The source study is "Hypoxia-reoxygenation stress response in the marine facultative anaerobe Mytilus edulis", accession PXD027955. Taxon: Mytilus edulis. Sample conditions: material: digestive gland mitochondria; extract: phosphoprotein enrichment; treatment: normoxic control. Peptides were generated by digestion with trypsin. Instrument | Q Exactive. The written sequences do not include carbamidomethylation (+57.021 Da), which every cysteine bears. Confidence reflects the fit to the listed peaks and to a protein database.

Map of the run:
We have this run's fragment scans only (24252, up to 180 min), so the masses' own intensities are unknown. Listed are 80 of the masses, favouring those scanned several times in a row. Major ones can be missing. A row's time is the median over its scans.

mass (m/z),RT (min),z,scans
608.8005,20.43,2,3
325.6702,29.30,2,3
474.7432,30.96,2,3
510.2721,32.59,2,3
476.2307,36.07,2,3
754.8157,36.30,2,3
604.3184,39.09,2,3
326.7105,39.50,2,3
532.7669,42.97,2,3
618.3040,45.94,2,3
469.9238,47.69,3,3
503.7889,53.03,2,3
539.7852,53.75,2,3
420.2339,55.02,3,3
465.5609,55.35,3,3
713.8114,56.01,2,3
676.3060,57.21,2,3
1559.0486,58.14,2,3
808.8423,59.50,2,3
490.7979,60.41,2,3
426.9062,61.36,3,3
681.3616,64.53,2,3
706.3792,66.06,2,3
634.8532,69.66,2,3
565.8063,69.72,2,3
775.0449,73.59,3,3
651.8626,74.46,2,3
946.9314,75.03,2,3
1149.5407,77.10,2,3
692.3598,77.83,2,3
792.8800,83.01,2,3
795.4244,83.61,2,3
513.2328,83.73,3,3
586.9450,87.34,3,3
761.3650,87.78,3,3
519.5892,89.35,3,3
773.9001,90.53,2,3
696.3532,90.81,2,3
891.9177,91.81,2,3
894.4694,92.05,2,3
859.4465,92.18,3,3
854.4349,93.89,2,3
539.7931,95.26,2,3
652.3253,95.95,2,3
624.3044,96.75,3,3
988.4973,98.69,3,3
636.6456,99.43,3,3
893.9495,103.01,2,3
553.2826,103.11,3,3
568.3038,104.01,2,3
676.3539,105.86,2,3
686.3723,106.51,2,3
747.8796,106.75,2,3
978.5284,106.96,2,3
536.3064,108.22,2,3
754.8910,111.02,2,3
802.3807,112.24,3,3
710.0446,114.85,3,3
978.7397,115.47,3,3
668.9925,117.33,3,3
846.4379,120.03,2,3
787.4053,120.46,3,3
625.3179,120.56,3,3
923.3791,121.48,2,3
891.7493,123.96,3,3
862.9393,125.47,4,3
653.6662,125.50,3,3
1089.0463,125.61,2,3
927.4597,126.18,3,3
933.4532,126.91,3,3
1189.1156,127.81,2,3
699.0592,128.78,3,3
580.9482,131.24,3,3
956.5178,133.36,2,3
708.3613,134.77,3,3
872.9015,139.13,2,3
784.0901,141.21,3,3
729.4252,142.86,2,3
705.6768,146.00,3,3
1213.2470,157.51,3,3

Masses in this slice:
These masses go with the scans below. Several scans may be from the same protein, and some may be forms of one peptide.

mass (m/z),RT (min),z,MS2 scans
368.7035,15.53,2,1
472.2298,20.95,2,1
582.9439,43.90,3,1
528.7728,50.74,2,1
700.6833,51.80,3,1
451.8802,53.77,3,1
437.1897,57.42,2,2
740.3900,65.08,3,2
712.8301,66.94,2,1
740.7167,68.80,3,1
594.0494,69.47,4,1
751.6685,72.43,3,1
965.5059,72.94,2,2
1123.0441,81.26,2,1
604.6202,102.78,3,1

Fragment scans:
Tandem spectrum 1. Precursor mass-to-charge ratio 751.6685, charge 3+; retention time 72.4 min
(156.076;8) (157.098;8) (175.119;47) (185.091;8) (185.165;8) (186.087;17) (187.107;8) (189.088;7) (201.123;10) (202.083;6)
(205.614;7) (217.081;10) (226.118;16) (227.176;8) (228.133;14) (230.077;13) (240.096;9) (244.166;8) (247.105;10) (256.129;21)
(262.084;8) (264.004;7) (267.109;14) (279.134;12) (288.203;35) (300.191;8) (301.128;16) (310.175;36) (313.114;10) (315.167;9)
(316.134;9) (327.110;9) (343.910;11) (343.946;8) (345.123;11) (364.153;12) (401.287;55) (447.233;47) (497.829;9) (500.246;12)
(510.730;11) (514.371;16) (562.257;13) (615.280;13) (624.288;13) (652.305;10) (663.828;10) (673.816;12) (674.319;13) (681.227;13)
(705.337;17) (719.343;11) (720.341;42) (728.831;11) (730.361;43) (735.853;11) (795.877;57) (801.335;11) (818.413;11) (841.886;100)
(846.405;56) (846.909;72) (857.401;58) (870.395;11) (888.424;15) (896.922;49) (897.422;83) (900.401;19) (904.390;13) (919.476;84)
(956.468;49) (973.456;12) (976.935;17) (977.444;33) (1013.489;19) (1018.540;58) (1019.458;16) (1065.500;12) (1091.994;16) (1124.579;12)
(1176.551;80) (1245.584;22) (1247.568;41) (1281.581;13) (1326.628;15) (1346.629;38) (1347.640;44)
Potential peptides:
1) AGGDCTTMLVLDREGDDHYK (99%)
Marked peaks:
186.087  b3
230.077  GGD internal
310.175  y2
447.233  y3
562.257  y4
615.280  y10-H2O++
624.288  y10++
673.816  y11++
674.319  y11++ M+1
730.361  y12++
795.877  y13++
846.405  y14++
846.909  y14++ M+1
888.424  y15-NH3++
896.922  y15++
897.422  y15++ M+1
976.935  y16++
977.444  y16++ M+1
1019.458  y8
1247.568  y10
1346.629  y11
1347.640  y11 M+1

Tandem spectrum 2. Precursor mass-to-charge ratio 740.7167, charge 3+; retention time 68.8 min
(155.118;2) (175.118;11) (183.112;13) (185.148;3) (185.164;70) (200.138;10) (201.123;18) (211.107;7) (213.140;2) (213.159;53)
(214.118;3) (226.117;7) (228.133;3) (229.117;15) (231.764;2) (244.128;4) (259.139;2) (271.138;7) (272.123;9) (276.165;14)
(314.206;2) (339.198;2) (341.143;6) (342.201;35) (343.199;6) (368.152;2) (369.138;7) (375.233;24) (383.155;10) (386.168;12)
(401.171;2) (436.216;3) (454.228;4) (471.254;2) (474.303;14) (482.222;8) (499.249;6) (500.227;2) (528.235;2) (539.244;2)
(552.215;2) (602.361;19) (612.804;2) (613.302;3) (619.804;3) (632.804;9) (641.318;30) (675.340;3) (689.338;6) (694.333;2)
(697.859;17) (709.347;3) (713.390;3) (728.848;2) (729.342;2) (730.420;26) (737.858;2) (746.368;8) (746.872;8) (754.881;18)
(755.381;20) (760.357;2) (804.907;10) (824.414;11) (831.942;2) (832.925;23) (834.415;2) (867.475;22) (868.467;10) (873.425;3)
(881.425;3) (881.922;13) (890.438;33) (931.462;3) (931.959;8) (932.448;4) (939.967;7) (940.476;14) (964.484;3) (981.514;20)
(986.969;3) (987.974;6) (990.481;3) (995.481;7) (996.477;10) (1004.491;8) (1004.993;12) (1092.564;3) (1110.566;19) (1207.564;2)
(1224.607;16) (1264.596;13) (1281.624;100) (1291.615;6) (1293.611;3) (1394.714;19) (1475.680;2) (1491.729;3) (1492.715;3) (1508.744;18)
Potential peptides:
1) IVEVN[Deamidated]GVNIGNENHQQVVTR (98%)
Marked peaks:
175.118  y1
183.112  VT-H2O internal
185.164  a2
200.138  NI-CO internal
201.123  VT internal
211.107  VE-H2O internal
213.159  b2
214.118  VN internal
228.133  NI internal
229.117  VE internal
259.139  y2-NH3
271.138  GVN internal
272.123  VN[Deamidated]G internal
276.165  y2
314.206  a3
342.201  b3
375.233  y3
386.168  N[Deamidated]GVN internal
474.303  y4
602.361  y5
612.804  y10++
613.302  y10++ M+1
632.804  y11-NH3++
641.318  y11++
689.338  y12-NH3++
697.859  y12++
713.390  y6-NH3
730.420  y6
746.368  y13-NH3++
746.872  y13-NH3++ M+1
754.881  y13++
755.381  y13++ M+1
824.414  y15-NH3++
832.925  y15++
867.475  y7
881.425  y16-H2O++
881.922  y16-NH3++
890.438  y16++
931.462  y17-NH3++
939.967  y17++
940.476  y17++ M+1
964.484  y8-NH3
981.514  y8
995.481  y18-H2O++
1004.491  y18++
1004.993  y18++ M+1
1092.564  b11-H2O
1110.566  b11
1207.564  y10-NH3
1224.607  y10
1264.596  y11-NH3
1281.624  y11
1394.714  y12
1491.729  y13-NH3
1508.744  y13

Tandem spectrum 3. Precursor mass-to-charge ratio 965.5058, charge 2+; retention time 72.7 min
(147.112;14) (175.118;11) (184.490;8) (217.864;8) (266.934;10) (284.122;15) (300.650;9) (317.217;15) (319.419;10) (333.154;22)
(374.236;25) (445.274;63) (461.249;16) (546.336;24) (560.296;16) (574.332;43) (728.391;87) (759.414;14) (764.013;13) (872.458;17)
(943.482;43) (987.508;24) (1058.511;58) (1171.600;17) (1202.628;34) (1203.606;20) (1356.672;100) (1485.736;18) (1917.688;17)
Potential peptides:
1) KGQFIGQIDAGSPADAGGLK (99%)
Marked peaks:
147.112  y1
284.122  PAD internal
317.217  y3
333.154  GQF internal
374.236  y4
445.274  y5
461.249  b4
546.336  a5
560.296  y6
574.332  b5
728.391  y8
759.414  b7
872.458  y10
943.482  y11
987.508  b9
1058.511  y12
1171.600  y13
1202.628  b12
1356.672  y15
1485.736  b15

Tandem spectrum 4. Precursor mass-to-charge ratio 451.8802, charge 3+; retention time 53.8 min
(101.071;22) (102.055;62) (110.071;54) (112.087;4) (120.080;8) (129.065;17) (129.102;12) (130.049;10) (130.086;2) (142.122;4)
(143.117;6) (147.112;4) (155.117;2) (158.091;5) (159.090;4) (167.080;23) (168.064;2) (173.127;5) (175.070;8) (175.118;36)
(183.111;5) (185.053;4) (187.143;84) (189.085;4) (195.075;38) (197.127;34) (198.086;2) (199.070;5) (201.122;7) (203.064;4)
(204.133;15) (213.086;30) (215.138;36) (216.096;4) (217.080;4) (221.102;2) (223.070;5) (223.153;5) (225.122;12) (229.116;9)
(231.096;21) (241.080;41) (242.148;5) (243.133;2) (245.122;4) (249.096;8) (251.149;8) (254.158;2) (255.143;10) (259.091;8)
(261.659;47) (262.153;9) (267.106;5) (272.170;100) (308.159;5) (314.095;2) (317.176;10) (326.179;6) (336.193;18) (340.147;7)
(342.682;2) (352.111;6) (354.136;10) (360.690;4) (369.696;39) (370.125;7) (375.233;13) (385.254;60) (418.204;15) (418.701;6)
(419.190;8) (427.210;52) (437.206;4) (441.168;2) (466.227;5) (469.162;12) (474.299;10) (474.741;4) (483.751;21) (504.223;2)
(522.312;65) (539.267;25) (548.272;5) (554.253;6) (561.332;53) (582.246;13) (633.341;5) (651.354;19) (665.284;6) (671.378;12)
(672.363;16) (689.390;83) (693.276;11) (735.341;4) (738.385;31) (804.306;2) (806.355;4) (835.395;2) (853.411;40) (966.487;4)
Potential peptides:
1) EEELDSEHLPR (99%)
Marked peaks:
102.055  a1
110.071  immonium H
112.087  immonium R-NH3
158.091  y1-NH3
175.070  DS-CO internal
175.118  y1
185.053  DS-H2O internal
189.085  SE-CO internal
199.070  SE-H2O internal
201.122  LD-CO internal
203.064  DS internal
215.138  EL-CO internal
217.080  SE internal
223.153  HL-CO internal
225.122  EL-H2O internal
229.116  LD internal
231.096  a2
241.080  b2-H2O
243.133  EL internal
249.096  EH-H2O internal
251.149  HL internal
254.158  y2-H2O
255.143  y2-NH3
259.091  b2
261.659  y4++
267.106  EH internal
272.170  y2
317.176  y5-H2O++
326.179  y5++
354.136  SEH internal
360.690  y6-H2O++
369.696  y6++
370.125  b3-H2O
385.254  y3
418.204  y7-H2O++
418.701  y7-NH3++
427.210  y7++
469.162  DSEH internal
474.741  y8-H2O++
483.751  y8++
522.312  y4
539.267  y9-H2O++
548.272  y9++
633.341  y5-H2O
651.354  y5
738.385  y6
835.395  y7-H2O
853.411  y7
966.487  y8

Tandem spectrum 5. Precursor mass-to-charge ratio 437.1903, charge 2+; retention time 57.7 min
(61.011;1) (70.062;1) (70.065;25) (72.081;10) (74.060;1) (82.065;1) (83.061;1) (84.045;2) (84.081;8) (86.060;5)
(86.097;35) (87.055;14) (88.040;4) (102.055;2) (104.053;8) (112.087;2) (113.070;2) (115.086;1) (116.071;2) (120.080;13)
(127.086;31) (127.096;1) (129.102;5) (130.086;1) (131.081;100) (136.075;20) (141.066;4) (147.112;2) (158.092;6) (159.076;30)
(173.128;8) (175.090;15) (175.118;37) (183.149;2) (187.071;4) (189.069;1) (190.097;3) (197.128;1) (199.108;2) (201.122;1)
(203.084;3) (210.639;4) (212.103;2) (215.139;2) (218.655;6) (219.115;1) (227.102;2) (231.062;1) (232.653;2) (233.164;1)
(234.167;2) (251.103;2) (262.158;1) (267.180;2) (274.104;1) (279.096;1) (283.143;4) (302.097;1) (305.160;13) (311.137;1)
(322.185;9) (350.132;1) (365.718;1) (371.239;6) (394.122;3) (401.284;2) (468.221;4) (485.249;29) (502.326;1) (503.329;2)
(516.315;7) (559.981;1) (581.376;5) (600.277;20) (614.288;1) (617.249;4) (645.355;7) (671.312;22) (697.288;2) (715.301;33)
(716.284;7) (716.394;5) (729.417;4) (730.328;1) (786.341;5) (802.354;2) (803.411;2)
Potential peptides:
1) SADDYFR (99%)
Marked peaks:
88.040  immonium D
112.087  immonium R-NH3
120.080  immonium F
131.081  a2
136.075  immonium Y
141.066  b2-H2O
158.092  y1-NH3
159.076  b2
175.118  y1
187.071  AD internal
231.062  DD internal
251.103  DY-CO internal
274.104  b3
279.096  DY internal
283.143  YF-CO internal
302.097  ADD internal
305.160  y2-NH3
311.137  YF internal
322.185  y2
394.122  DDY internal
468.221  y3-NH3
485.249  y3
600.277  y4
697.288  y5-H2O
715.301  y5
786.341  y6

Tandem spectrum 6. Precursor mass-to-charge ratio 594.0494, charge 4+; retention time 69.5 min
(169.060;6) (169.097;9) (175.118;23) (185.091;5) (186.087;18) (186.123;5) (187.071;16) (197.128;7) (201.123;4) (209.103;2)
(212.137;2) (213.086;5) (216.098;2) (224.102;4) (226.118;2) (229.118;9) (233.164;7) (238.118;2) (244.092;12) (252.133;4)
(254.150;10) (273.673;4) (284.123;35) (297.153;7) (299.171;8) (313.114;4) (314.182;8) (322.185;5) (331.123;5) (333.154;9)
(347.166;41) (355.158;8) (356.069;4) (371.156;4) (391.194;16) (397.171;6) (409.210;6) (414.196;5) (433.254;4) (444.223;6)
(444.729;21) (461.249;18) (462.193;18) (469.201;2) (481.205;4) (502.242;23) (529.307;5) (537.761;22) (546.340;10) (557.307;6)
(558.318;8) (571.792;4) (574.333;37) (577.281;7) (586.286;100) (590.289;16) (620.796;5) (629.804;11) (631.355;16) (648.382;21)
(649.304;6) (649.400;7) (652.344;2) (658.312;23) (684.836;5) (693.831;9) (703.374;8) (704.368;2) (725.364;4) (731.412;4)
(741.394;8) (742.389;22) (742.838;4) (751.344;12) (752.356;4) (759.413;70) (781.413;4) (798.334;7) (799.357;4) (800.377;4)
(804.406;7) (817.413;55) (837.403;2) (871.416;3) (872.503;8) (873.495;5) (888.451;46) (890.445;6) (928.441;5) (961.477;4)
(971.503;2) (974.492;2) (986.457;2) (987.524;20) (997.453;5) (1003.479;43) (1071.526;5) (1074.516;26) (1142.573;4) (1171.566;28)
Against scan 3, this peptide measures about 443.17 Da heavier. Recurring here: scan 3's b4, b5, b7 and b9. Shifted by that mass: scan 3's y1 to 590.289 (y5 here), y4 to 817.413 (y8 here), y5 to 888.451 (y9 here), y6 to 1003.479 (y10 here), y8 to 1171.566 (y12 here).
Potential peptides:
1) KGQFIGQIDAGSPADAGGLKDGDR (99%)
Marked peaks:
169.097  b2-NH3
175.118  y1
185.091  SP internal
186.087  GQ internal
186.123  b2
187.071  DA internal
201.123  ID-CO internal
216.098  AGS internal
229.118  ID internal
244.092  DAG internal
284.123  PAD internal
297.153  b3-NH3
299.171  IGQ internal
314.182  b3
331.123  DAGS internal
333.154  GQF internal
347.166  y3
355.158  PADA internal
371.156  SPAD internal
391.194  y12+++
409.210  y8++
414.196  GQID internal
433.254  a4
444.223  b4-NH3
444.729  y9++
461.249  b4
462.193  y4
469.201  PADAGG internal
502.242  y10++
537.761  y11++
546.340  a5
557.307  b5-NH3
574.333  b5
577.281  y12-H2O++
586.286  y12++
590.289  y5
620.796  y13-H2O++
629.804  y13++
631.355  b6
649.304  y14-H2O++
658.312  y14++
693.831  y15++
703.374  y6
742.389  b7-NH3
742.838  y16-NH3++
751.344  y16++
759.413  b7
817.413  y8
872.503  b8
888.451  y9
986.457  y10-NH3
987.524  b9
1003.479  y10
1074.516  y11
1171.566  y12

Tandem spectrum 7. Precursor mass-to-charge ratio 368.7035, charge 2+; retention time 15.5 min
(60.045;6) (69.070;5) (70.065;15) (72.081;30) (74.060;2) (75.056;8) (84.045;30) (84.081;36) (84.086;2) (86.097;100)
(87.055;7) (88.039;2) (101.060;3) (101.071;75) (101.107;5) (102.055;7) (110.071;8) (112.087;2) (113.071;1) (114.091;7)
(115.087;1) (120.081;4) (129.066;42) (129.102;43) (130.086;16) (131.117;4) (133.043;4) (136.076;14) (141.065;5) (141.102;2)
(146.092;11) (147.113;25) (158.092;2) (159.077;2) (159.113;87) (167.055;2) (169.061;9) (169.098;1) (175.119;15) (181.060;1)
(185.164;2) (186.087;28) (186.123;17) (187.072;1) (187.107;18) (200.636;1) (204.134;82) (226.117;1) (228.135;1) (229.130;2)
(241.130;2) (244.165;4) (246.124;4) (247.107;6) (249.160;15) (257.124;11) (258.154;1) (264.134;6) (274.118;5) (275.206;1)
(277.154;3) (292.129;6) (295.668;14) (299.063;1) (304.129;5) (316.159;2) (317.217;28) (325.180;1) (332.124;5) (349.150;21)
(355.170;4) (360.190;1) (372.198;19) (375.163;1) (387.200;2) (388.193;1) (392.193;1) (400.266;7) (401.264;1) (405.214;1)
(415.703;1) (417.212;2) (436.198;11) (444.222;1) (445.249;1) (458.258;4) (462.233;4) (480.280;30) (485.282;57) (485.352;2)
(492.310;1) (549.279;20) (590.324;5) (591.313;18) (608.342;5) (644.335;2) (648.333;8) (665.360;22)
Potential peptides:
1) AGQYIGK (99%)
Marked peaks:
84.045  immonium Q-NH3
84.081  immonium K-NH3
86.097  immonium L/I
101.071  a2
101.107  immonium K
129.066  b2
129.102  y1-H2O
130.086  y1-NH3
136.076  immonium Y
147.113  y1
158.092  GQ-CO internal
186.087  GQ internal
186.123  y2-H2O
187.107  y2-NH3
204.134  y2
229.130  a3
249.160  YI-CO internal
257.124  b3
264.134  QY-CO internal
277.154  YI internal
292.129  QY internal
317.217  y3
349.150  GQY internal
360.190  prec-NH3++
405.214  QYI internal
462.233  GQYI internal
480.280  y4
591.313  y5-NH3
608.342  y5
648.333  y6-NH3
665.360  y6

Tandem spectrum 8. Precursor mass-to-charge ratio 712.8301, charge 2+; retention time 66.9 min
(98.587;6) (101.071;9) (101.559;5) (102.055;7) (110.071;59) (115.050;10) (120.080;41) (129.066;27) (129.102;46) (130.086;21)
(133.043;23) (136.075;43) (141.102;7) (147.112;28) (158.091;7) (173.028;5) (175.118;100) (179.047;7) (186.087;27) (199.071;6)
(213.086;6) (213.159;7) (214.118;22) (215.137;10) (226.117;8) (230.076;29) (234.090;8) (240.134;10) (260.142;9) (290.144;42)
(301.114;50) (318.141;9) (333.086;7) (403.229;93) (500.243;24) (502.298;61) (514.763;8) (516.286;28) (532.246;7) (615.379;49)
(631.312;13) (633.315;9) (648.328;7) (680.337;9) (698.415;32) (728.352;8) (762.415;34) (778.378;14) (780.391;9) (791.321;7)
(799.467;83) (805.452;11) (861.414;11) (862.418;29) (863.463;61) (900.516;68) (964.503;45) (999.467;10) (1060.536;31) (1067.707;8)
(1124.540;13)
Potential peptides:
1) AGGDCTTM[Oxidation]LVLDR (99%)
Marked peaks:
101.071  a2
115.050  GG internal
129.066  b2
133.043  immonium C(cam)
158.091  a3
175.118  y1
186.087  b3
213.159  LV internal
230.076  GGD internal
290.144  y2
301.114  b4
333.086  GDC internal
403.229  y3
502.298  y4
615.379  y5
698.415  y6-CH4SO
762.415  y6
799.467  y7-CH4SO
863.463  y7
900.516  y8-CH4SO
964.503  y8
1060.536  y9-CH4SO
1124.540  y9

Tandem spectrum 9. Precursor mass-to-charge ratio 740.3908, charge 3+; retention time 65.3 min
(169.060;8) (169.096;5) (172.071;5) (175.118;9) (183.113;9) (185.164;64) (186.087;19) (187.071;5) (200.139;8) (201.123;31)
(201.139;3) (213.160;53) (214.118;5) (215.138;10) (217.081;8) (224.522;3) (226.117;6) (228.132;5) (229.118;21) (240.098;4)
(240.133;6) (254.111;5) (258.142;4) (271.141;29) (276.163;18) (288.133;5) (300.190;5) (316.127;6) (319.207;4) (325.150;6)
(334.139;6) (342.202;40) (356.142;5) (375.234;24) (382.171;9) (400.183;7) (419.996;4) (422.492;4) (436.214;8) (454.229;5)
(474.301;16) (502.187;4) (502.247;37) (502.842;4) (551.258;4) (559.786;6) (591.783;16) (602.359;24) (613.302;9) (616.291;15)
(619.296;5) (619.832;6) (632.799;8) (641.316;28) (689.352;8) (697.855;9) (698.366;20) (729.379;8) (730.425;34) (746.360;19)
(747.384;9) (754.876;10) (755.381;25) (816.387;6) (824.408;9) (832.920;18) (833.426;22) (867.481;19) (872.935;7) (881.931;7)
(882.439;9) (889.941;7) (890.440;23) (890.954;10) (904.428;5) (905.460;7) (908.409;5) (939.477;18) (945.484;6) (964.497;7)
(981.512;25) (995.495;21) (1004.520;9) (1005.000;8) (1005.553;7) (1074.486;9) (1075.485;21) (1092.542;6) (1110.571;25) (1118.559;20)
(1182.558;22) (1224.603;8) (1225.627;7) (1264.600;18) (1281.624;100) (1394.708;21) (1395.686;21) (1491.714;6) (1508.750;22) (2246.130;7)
Relative to scan 2, this peptide measures about 0.98 Da lighter. Shared peaks include scan 2's y10, y11, y11++, y12, y12++, y13, y13++ and y15++. Shifted by that mass, divided by the ion's charge: scan 2's y16++ to 889.941, y17++ to 939.477.
Potential peptides:
1) IVEVNGVNIGNENHQQVVTR (99%)
Marked peaks:
172.071  NG internal
175.118  y1
183.113  VT-H2O internal
185.164  a2
200.139  NI-CO internal
201.123  VT internal
213.160  b2
214.118  VN internal
228.132  NI internal
229.118  VE internal
271.141  VNG internal
276.163  y2
300.190  VVT internal
342.202  b3
375.234  y3
400.183  EVNG internal
474.301  y4
602.359  y5
632.799  y11-NH3++
641.316  y11++
689.352  y12-NH3++
697.855  y12++
730.425  y6
746.360  y13-NH3++
754.876  y13++
824.408  y15-NH3++
832.920  y15++
833.426  y15++ M+1
867.481  y7
889.941  y16++
939.477  y17++
964.497  y8-NH3
981.512  y8
995.495  y18-NH3++
1092.542  y9-H2O
1110.571  y9
1224.603  y10
1264.600  y11-NH3
1281.624  y11
1394.708  y12
1491.714  y13-NH3
1508.750  y13

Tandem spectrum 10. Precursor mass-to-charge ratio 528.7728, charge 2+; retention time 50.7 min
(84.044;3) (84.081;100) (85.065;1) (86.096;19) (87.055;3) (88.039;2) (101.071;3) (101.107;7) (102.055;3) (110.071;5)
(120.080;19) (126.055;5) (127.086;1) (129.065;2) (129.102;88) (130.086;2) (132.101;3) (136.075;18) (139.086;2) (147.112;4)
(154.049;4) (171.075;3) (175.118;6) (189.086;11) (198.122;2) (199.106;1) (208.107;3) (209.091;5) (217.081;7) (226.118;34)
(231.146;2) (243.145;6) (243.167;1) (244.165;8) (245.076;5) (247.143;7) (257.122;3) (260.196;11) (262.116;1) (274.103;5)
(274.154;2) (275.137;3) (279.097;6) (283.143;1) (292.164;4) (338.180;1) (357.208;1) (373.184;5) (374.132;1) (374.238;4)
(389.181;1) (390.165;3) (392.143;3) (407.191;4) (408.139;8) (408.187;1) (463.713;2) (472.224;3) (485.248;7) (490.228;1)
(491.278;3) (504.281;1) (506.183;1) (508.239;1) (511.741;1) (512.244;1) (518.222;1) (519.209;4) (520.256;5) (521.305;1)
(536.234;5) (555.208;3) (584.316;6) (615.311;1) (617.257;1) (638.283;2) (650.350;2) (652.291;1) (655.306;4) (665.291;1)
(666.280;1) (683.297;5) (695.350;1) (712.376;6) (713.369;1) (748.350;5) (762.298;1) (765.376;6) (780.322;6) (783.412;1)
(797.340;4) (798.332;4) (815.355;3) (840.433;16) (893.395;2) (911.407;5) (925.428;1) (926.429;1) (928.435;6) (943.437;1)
Potential peptides:
1) KYDEFNKL (99%)
Marked peaks:
84.044  immonium E-H2O
84.081  immonium K-NH3
86.096  immonium L/I
87.055  immonium N
88.039  immonium D
101.107  a1
102.055  immonium E
120.080  immonium F
132.101  y1
136.075  immonium Y
243.167  y2-NH3
260.196  y2
274.154  b2-H2O
275.137  b2-NH3
292.164  b2
357.208  y3-NH3
374.132  DEF-H2O internal
374.238  y3
389.181  b3-H2O
390.165  b3-NH3
392.143  DEF internal
407.191  b3
408.139  YDE internal
504.281  y4-NH3
506.183  DEFN internal
508.239  a4
518.222  b4-H2O
519.209  b4-NH3
520.256  prec-NH3++
521.305  y4
536.234  b4
555.208  YDEF internal
650.350  y5
655.306  a5
665.291  b5-H2O
666.280  b5-NH3
683.297  b5
748.350  y6-NH3
765.376  y6
780.322  b6-NH3
797.340  b6
911.407  y7-NH3
925.428  b7
926.429  b7 M+1
928.435  y7
Likely also present: SEGAQVFYR (2+, m/z 528.75): y1 175.118, b2 217.081, b3 274.103, y2 338.180, y3 485.248, y4 584.316, y5 712.376, y6 783.412, y7 840.433

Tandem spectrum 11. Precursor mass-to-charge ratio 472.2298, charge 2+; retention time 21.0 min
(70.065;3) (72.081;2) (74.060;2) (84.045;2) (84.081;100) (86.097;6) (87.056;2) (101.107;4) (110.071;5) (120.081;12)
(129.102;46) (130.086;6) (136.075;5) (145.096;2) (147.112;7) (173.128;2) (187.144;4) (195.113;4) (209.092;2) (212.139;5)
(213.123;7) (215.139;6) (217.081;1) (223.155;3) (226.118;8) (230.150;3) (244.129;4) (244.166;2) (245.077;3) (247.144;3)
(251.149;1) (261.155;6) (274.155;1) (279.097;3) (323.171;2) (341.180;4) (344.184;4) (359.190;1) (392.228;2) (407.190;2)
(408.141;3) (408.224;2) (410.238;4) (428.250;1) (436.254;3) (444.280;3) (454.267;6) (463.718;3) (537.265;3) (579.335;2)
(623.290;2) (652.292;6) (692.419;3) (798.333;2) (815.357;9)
Compared with scan 10, this peptide measures about 113.09 Da lighter. Shared peaks include scan 10's b3. Shifted by that mass: scan 10's y2 to 147.112 (y1 here), y3 to 261.155 (y2 here), y4 to 408.224 (y3 here), y5 to 537.265 (y4 here), y6 to 652.292 (y5 here).
Potential peptides:
1) KYDEFNK (99%)
Marked peaks:
84.045  immonium E-H2O
84.081  immonium K-NH3
87.056  immonium N
101.107  a1
120.081  immonium F
129.102  y1-H2O
130.086  y1-NH3
136.075  immonium Y
147.112  y1
244.129  y2-NH3
261.155  y2
274.155  b2-H2O
407.190  b3
408.141  YDE internal
408.224  y3
463.718  prec-NH3++
537.265  y4
652.292  y5
798.333  y6-NH3
815.357  y6

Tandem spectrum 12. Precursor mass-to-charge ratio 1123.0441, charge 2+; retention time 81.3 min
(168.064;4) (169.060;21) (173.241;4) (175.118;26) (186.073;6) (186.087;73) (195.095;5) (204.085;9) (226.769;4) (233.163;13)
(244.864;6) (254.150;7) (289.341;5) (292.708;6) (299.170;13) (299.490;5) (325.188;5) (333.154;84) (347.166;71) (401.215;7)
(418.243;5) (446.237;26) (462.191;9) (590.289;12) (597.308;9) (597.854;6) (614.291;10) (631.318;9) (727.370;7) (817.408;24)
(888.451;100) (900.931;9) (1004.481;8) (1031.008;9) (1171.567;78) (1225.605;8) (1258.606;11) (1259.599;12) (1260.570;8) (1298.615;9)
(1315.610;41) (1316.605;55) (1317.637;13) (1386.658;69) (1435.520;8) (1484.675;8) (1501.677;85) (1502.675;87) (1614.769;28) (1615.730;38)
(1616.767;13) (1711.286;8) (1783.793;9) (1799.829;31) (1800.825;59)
Relative to scan 6, the neutral mass is about 128.09 Da lighter. Shared peaks include that scan's y1, y3, y4, y5, y8 and y9. Shifted by that mass: scan 6's b3 to 186.087 (b2 here), b4 to 333.154 (b3 here), b5 to 446.237 (b4 here), b7 to 631.318 (b6 here).
Potential peptides:
1) GQFIGQIDAGSPADAGGLKDGDR (99%)
Marked peaks:
169.060  b2-NH3
175.118  y1
186.087  b2
299.170  IGQ internal
333.154  b3
347.166  y3
418.243  a4
446.237  b4
462.191  y4
590.289  y5
614.291  b6-NH3
631.318  b6
727.370  b7-NH3
817.408  y8
888.451  y9
1171.567  b12
1258.606  y13
1259.599  y13 M+1
1315.610  y14
1316.605  y14 M+1
1386.658  y15
1484.675  y16-NH3
1501.677  y16
1502.675  y16 M+1
1614.769  y17
1799.829  y19
1800.825  y19 M+1

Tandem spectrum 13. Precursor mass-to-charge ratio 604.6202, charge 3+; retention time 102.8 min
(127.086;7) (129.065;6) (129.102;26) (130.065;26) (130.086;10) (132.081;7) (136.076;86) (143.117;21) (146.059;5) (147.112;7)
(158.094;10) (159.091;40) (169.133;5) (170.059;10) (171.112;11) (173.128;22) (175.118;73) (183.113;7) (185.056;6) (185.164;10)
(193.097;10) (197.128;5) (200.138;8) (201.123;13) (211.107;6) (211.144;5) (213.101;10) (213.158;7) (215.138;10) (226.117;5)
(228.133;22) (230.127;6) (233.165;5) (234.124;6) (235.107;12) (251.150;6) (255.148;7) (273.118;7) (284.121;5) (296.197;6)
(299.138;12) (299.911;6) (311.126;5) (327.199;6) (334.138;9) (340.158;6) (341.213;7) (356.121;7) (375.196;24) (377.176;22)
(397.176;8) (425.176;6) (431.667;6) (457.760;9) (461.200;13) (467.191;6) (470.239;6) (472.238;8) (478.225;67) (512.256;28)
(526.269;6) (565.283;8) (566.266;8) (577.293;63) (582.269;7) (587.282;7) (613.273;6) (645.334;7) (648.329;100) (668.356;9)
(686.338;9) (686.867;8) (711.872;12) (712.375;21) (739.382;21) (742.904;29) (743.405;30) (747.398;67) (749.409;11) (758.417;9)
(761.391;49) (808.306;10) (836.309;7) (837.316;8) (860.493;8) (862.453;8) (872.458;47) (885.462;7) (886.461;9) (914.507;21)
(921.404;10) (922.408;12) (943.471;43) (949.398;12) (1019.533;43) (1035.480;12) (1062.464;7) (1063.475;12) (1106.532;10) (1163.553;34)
Potential peptides:
1) WADFQGYGFNLHAER isolated at M+1 (90%)
Marked peaks:
136.076  immonium Y
158.094  y1-NH3
159.091  immonium W
175.118  y1
230.127  a2
334.138  ADF internal
375.196  y3
472.238  y8++
512.256  y4
739.382  y6
943.471  y8
1106.532  y9
1163.553  y10

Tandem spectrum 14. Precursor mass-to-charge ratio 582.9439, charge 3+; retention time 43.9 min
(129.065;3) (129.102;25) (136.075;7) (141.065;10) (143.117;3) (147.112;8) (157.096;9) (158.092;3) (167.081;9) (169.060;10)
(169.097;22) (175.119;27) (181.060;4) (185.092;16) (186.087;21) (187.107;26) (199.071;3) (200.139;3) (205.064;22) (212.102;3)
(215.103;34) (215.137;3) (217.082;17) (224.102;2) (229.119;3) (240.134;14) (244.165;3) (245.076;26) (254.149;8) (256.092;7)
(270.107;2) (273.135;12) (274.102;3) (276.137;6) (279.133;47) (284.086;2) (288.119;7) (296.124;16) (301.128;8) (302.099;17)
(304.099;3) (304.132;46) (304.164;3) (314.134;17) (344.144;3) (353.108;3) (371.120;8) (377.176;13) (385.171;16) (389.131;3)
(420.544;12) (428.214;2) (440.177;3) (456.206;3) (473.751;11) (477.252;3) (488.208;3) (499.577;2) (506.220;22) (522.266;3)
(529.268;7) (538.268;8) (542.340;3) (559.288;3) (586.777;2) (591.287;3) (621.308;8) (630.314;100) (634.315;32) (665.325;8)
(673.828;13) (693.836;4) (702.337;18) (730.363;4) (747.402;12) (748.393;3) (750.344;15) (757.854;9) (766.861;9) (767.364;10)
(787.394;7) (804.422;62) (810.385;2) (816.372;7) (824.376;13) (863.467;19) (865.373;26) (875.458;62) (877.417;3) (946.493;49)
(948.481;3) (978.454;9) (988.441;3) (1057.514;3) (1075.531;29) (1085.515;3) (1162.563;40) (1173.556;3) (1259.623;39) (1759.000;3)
Potential peptides:
1) VDEGSPSEAAGLKESDR (99%)
Marked peaks:
129.065  AG internal
157.096  SP-CO internal
158.092  y1-NH3
167.081  SP-H2O internal
175.119  y1
185.092  SP internal
187.107  a2
199.071  SE-H2O internal
215.103  b2
217.082  SE internal
245.076  DE internal
256.092  EGS-H2O internal
270.107  SEA-H2O internal
274.102  EGS internal
284.086  DEG-H2O internal
288.119  SEA internal
296.124  PSE-H2O internal
302.099  DEG internal
314.134  PSE internal
344.144  b3
377.176  y3
385.171  PSEA internal
389.131  DEGS internal
456.206  PSEAA internal
473.751  y9++
488.208  y4-H2O
506.220  y4
529.268  y10-H2O++
538.268  y10++
621.308  b13++
630.314  y12++
634.315  y5
673.828  y13++
702.337  y14++
747.402  y6
757.854  y15-H2O++
766.861  y15++
767.364  y15++ M+1
787.394  y7-NH3
804.422  y7
824.376  y16++
875.458  y8
946.493  y9
1075.531  y10
1162.563  y11
1259.623  y12

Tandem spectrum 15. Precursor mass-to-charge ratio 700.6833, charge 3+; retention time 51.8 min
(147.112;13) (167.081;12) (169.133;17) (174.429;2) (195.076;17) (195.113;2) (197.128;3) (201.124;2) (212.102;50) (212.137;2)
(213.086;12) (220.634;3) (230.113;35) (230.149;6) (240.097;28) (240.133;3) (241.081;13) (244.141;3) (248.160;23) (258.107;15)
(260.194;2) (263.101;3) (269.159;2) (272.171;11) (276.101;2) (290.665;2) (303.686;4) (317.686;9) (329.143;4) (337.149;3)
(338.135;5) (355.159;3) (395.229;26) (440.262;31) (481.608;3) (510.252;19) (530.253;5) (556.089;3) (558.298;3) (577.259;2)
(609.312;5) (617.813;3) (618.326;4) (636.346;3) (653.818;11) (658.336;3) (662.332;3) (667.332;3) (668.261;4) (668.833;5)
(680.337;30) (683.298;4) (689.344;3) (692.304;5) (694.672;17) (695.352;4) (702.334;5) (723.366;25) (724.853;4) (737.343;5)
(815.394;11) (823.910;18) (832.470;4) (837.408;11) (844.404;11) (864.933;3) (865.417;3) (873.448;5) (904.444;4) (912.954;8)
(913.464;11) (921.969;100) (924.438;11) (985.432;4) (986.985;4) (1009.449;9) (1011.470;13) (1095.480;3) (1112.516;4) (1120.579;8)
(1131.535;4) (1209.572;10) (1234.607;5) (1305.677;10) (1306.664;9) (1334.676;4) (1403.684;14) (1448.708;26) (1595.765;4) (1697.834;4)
Potential peptides:
1) QEPVSRPPPTSSNGGVDFTK (99%)
Marked peaks:
147.112  y1
169.133  PV-CO internal
195.113  PP internal
197.128  PV internal
230.113  a2
230.149  y2-H2O
240.097  b2-H2O
241.081  b2-NH3
244.141  SR internal
248.160  y2
258.107  b2
263.101  DF internal
329.143  GGVD internal
337.149  b3-H2O
338.135  b3-NH3
355.159  b3
395.229  y3
440.262  PVSR internal
510.252  y4
653.818  y13++
680.337  b6-NH3
689.344  b13++
694.672  prec-H2O+++
702.334  y14++
723.366  y7
815.394  y16-NH3++
823.910  y16++
837.408  y8
844.404  b17-H2O++
864.933  y17-NH3++
873.448  y17++
912.954  y18-H2O++
913.464  y18-NH3++
921.969  y18++
924.438  y9
1011.470  y10
1095.480  y11-NH3
1112.516  y11
1209.572  y12
1403.684  y14

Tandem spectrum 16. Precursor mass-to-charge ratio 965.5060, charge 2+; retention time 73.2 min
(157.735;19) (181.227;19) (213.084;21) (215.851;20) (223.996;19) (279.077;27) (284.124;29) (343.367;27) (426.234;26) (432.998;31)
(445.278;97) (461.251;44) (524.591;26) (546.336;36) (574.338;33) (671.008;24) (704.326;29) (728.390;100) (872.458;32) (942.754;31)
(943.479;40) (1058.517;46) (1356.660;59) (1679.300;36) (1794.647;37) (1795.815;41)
The same precursor as scan 3. The peaks in common include scan 3's b4, b5, y5, y8, y10, y11, y12 and y15.
Potential peptides:
1) KGQFIGQIDAGSPADAGGLK (90%)
Marked peaks:
284.124  PAD internal
445.278  y5
461.251  b4
574.338  b5
728.390  y8
872.458  y10
943.479  y11
1058.517  y12
1356.660  y15

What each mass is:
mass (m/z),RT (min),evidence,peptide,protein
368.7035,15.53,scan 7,AGQYIGK,SLC9A3R1 (A0A8S3PUB7)
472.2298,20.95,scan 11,KYDEFNK,SLC9A3R1 (A0A8S3PUB7)
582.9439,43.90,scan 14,VDEGSPSEAAGLKESDR,SLC9A3R1 (A0A8S3PUB7)
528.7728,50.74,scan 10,KYDEFNKL,SLC9A3R1 (A0A8S3PUB7)
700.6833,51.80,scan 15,QEPVSRPPPTSSNGGVDFTK,SLC9A3R1 (A0A8S3PUB7)
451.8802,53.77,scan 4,EEELDSEHLPR,SLC9A3R1 (A0A8S3PUB7)
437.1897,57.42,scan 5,SADDYFR,SLC9A3R1 (A0A8S3PUB7)
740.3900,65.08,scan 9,IVEVNGVNIGNENHQQVVTR,SLC9A3R1 (A0A8S3PUB7)
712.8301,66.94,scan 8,AGGDCTTM[Oxidation]LVLDR,SLC9A3R1 (A0A8S3PUB7)
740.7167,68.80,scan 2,IVEVN[Deamidated]GVNIGNENHQQVVTR,SLC9A3R1 (A0A8S3PUB7)
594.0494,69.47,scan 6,KGQFIGQIDAGSPADAGGLKDGDR,SLC9A3R1 (A0A8S3PUB7)
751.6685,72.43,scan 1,AGGDCTTMLVLDREGDDHYK,SLC9A3R1 (A0A8S3PUB7)
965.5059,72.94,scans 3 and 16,KGQFIGQIDAGSPADAGGLK,SLC9A3R1 (A0A8S3PUB7)
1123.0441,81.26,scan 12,GQFIGQIDAGSPADAGGLKDGDR,SLC9A3R1 (A0A8S3PUB7)
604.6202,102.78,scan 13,WADFQGYGFNLHAER isolated at M+1,SLC9A3R1 (A0A8S3PUB7)

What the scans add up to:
- Scans 1, 2, 3, 4, 5, 6, 7, 8, 9, 10, 11, 12, 13, 14, 15 and 16: 14 peptides of SLC9A3R1 (MEDL_3036, A0A8S3PUB7). These scans cover residues 35-78, 186-196, 266-285, 342-356, 359-382, 418-424, 477-496 and 524-531 of its 531 residues.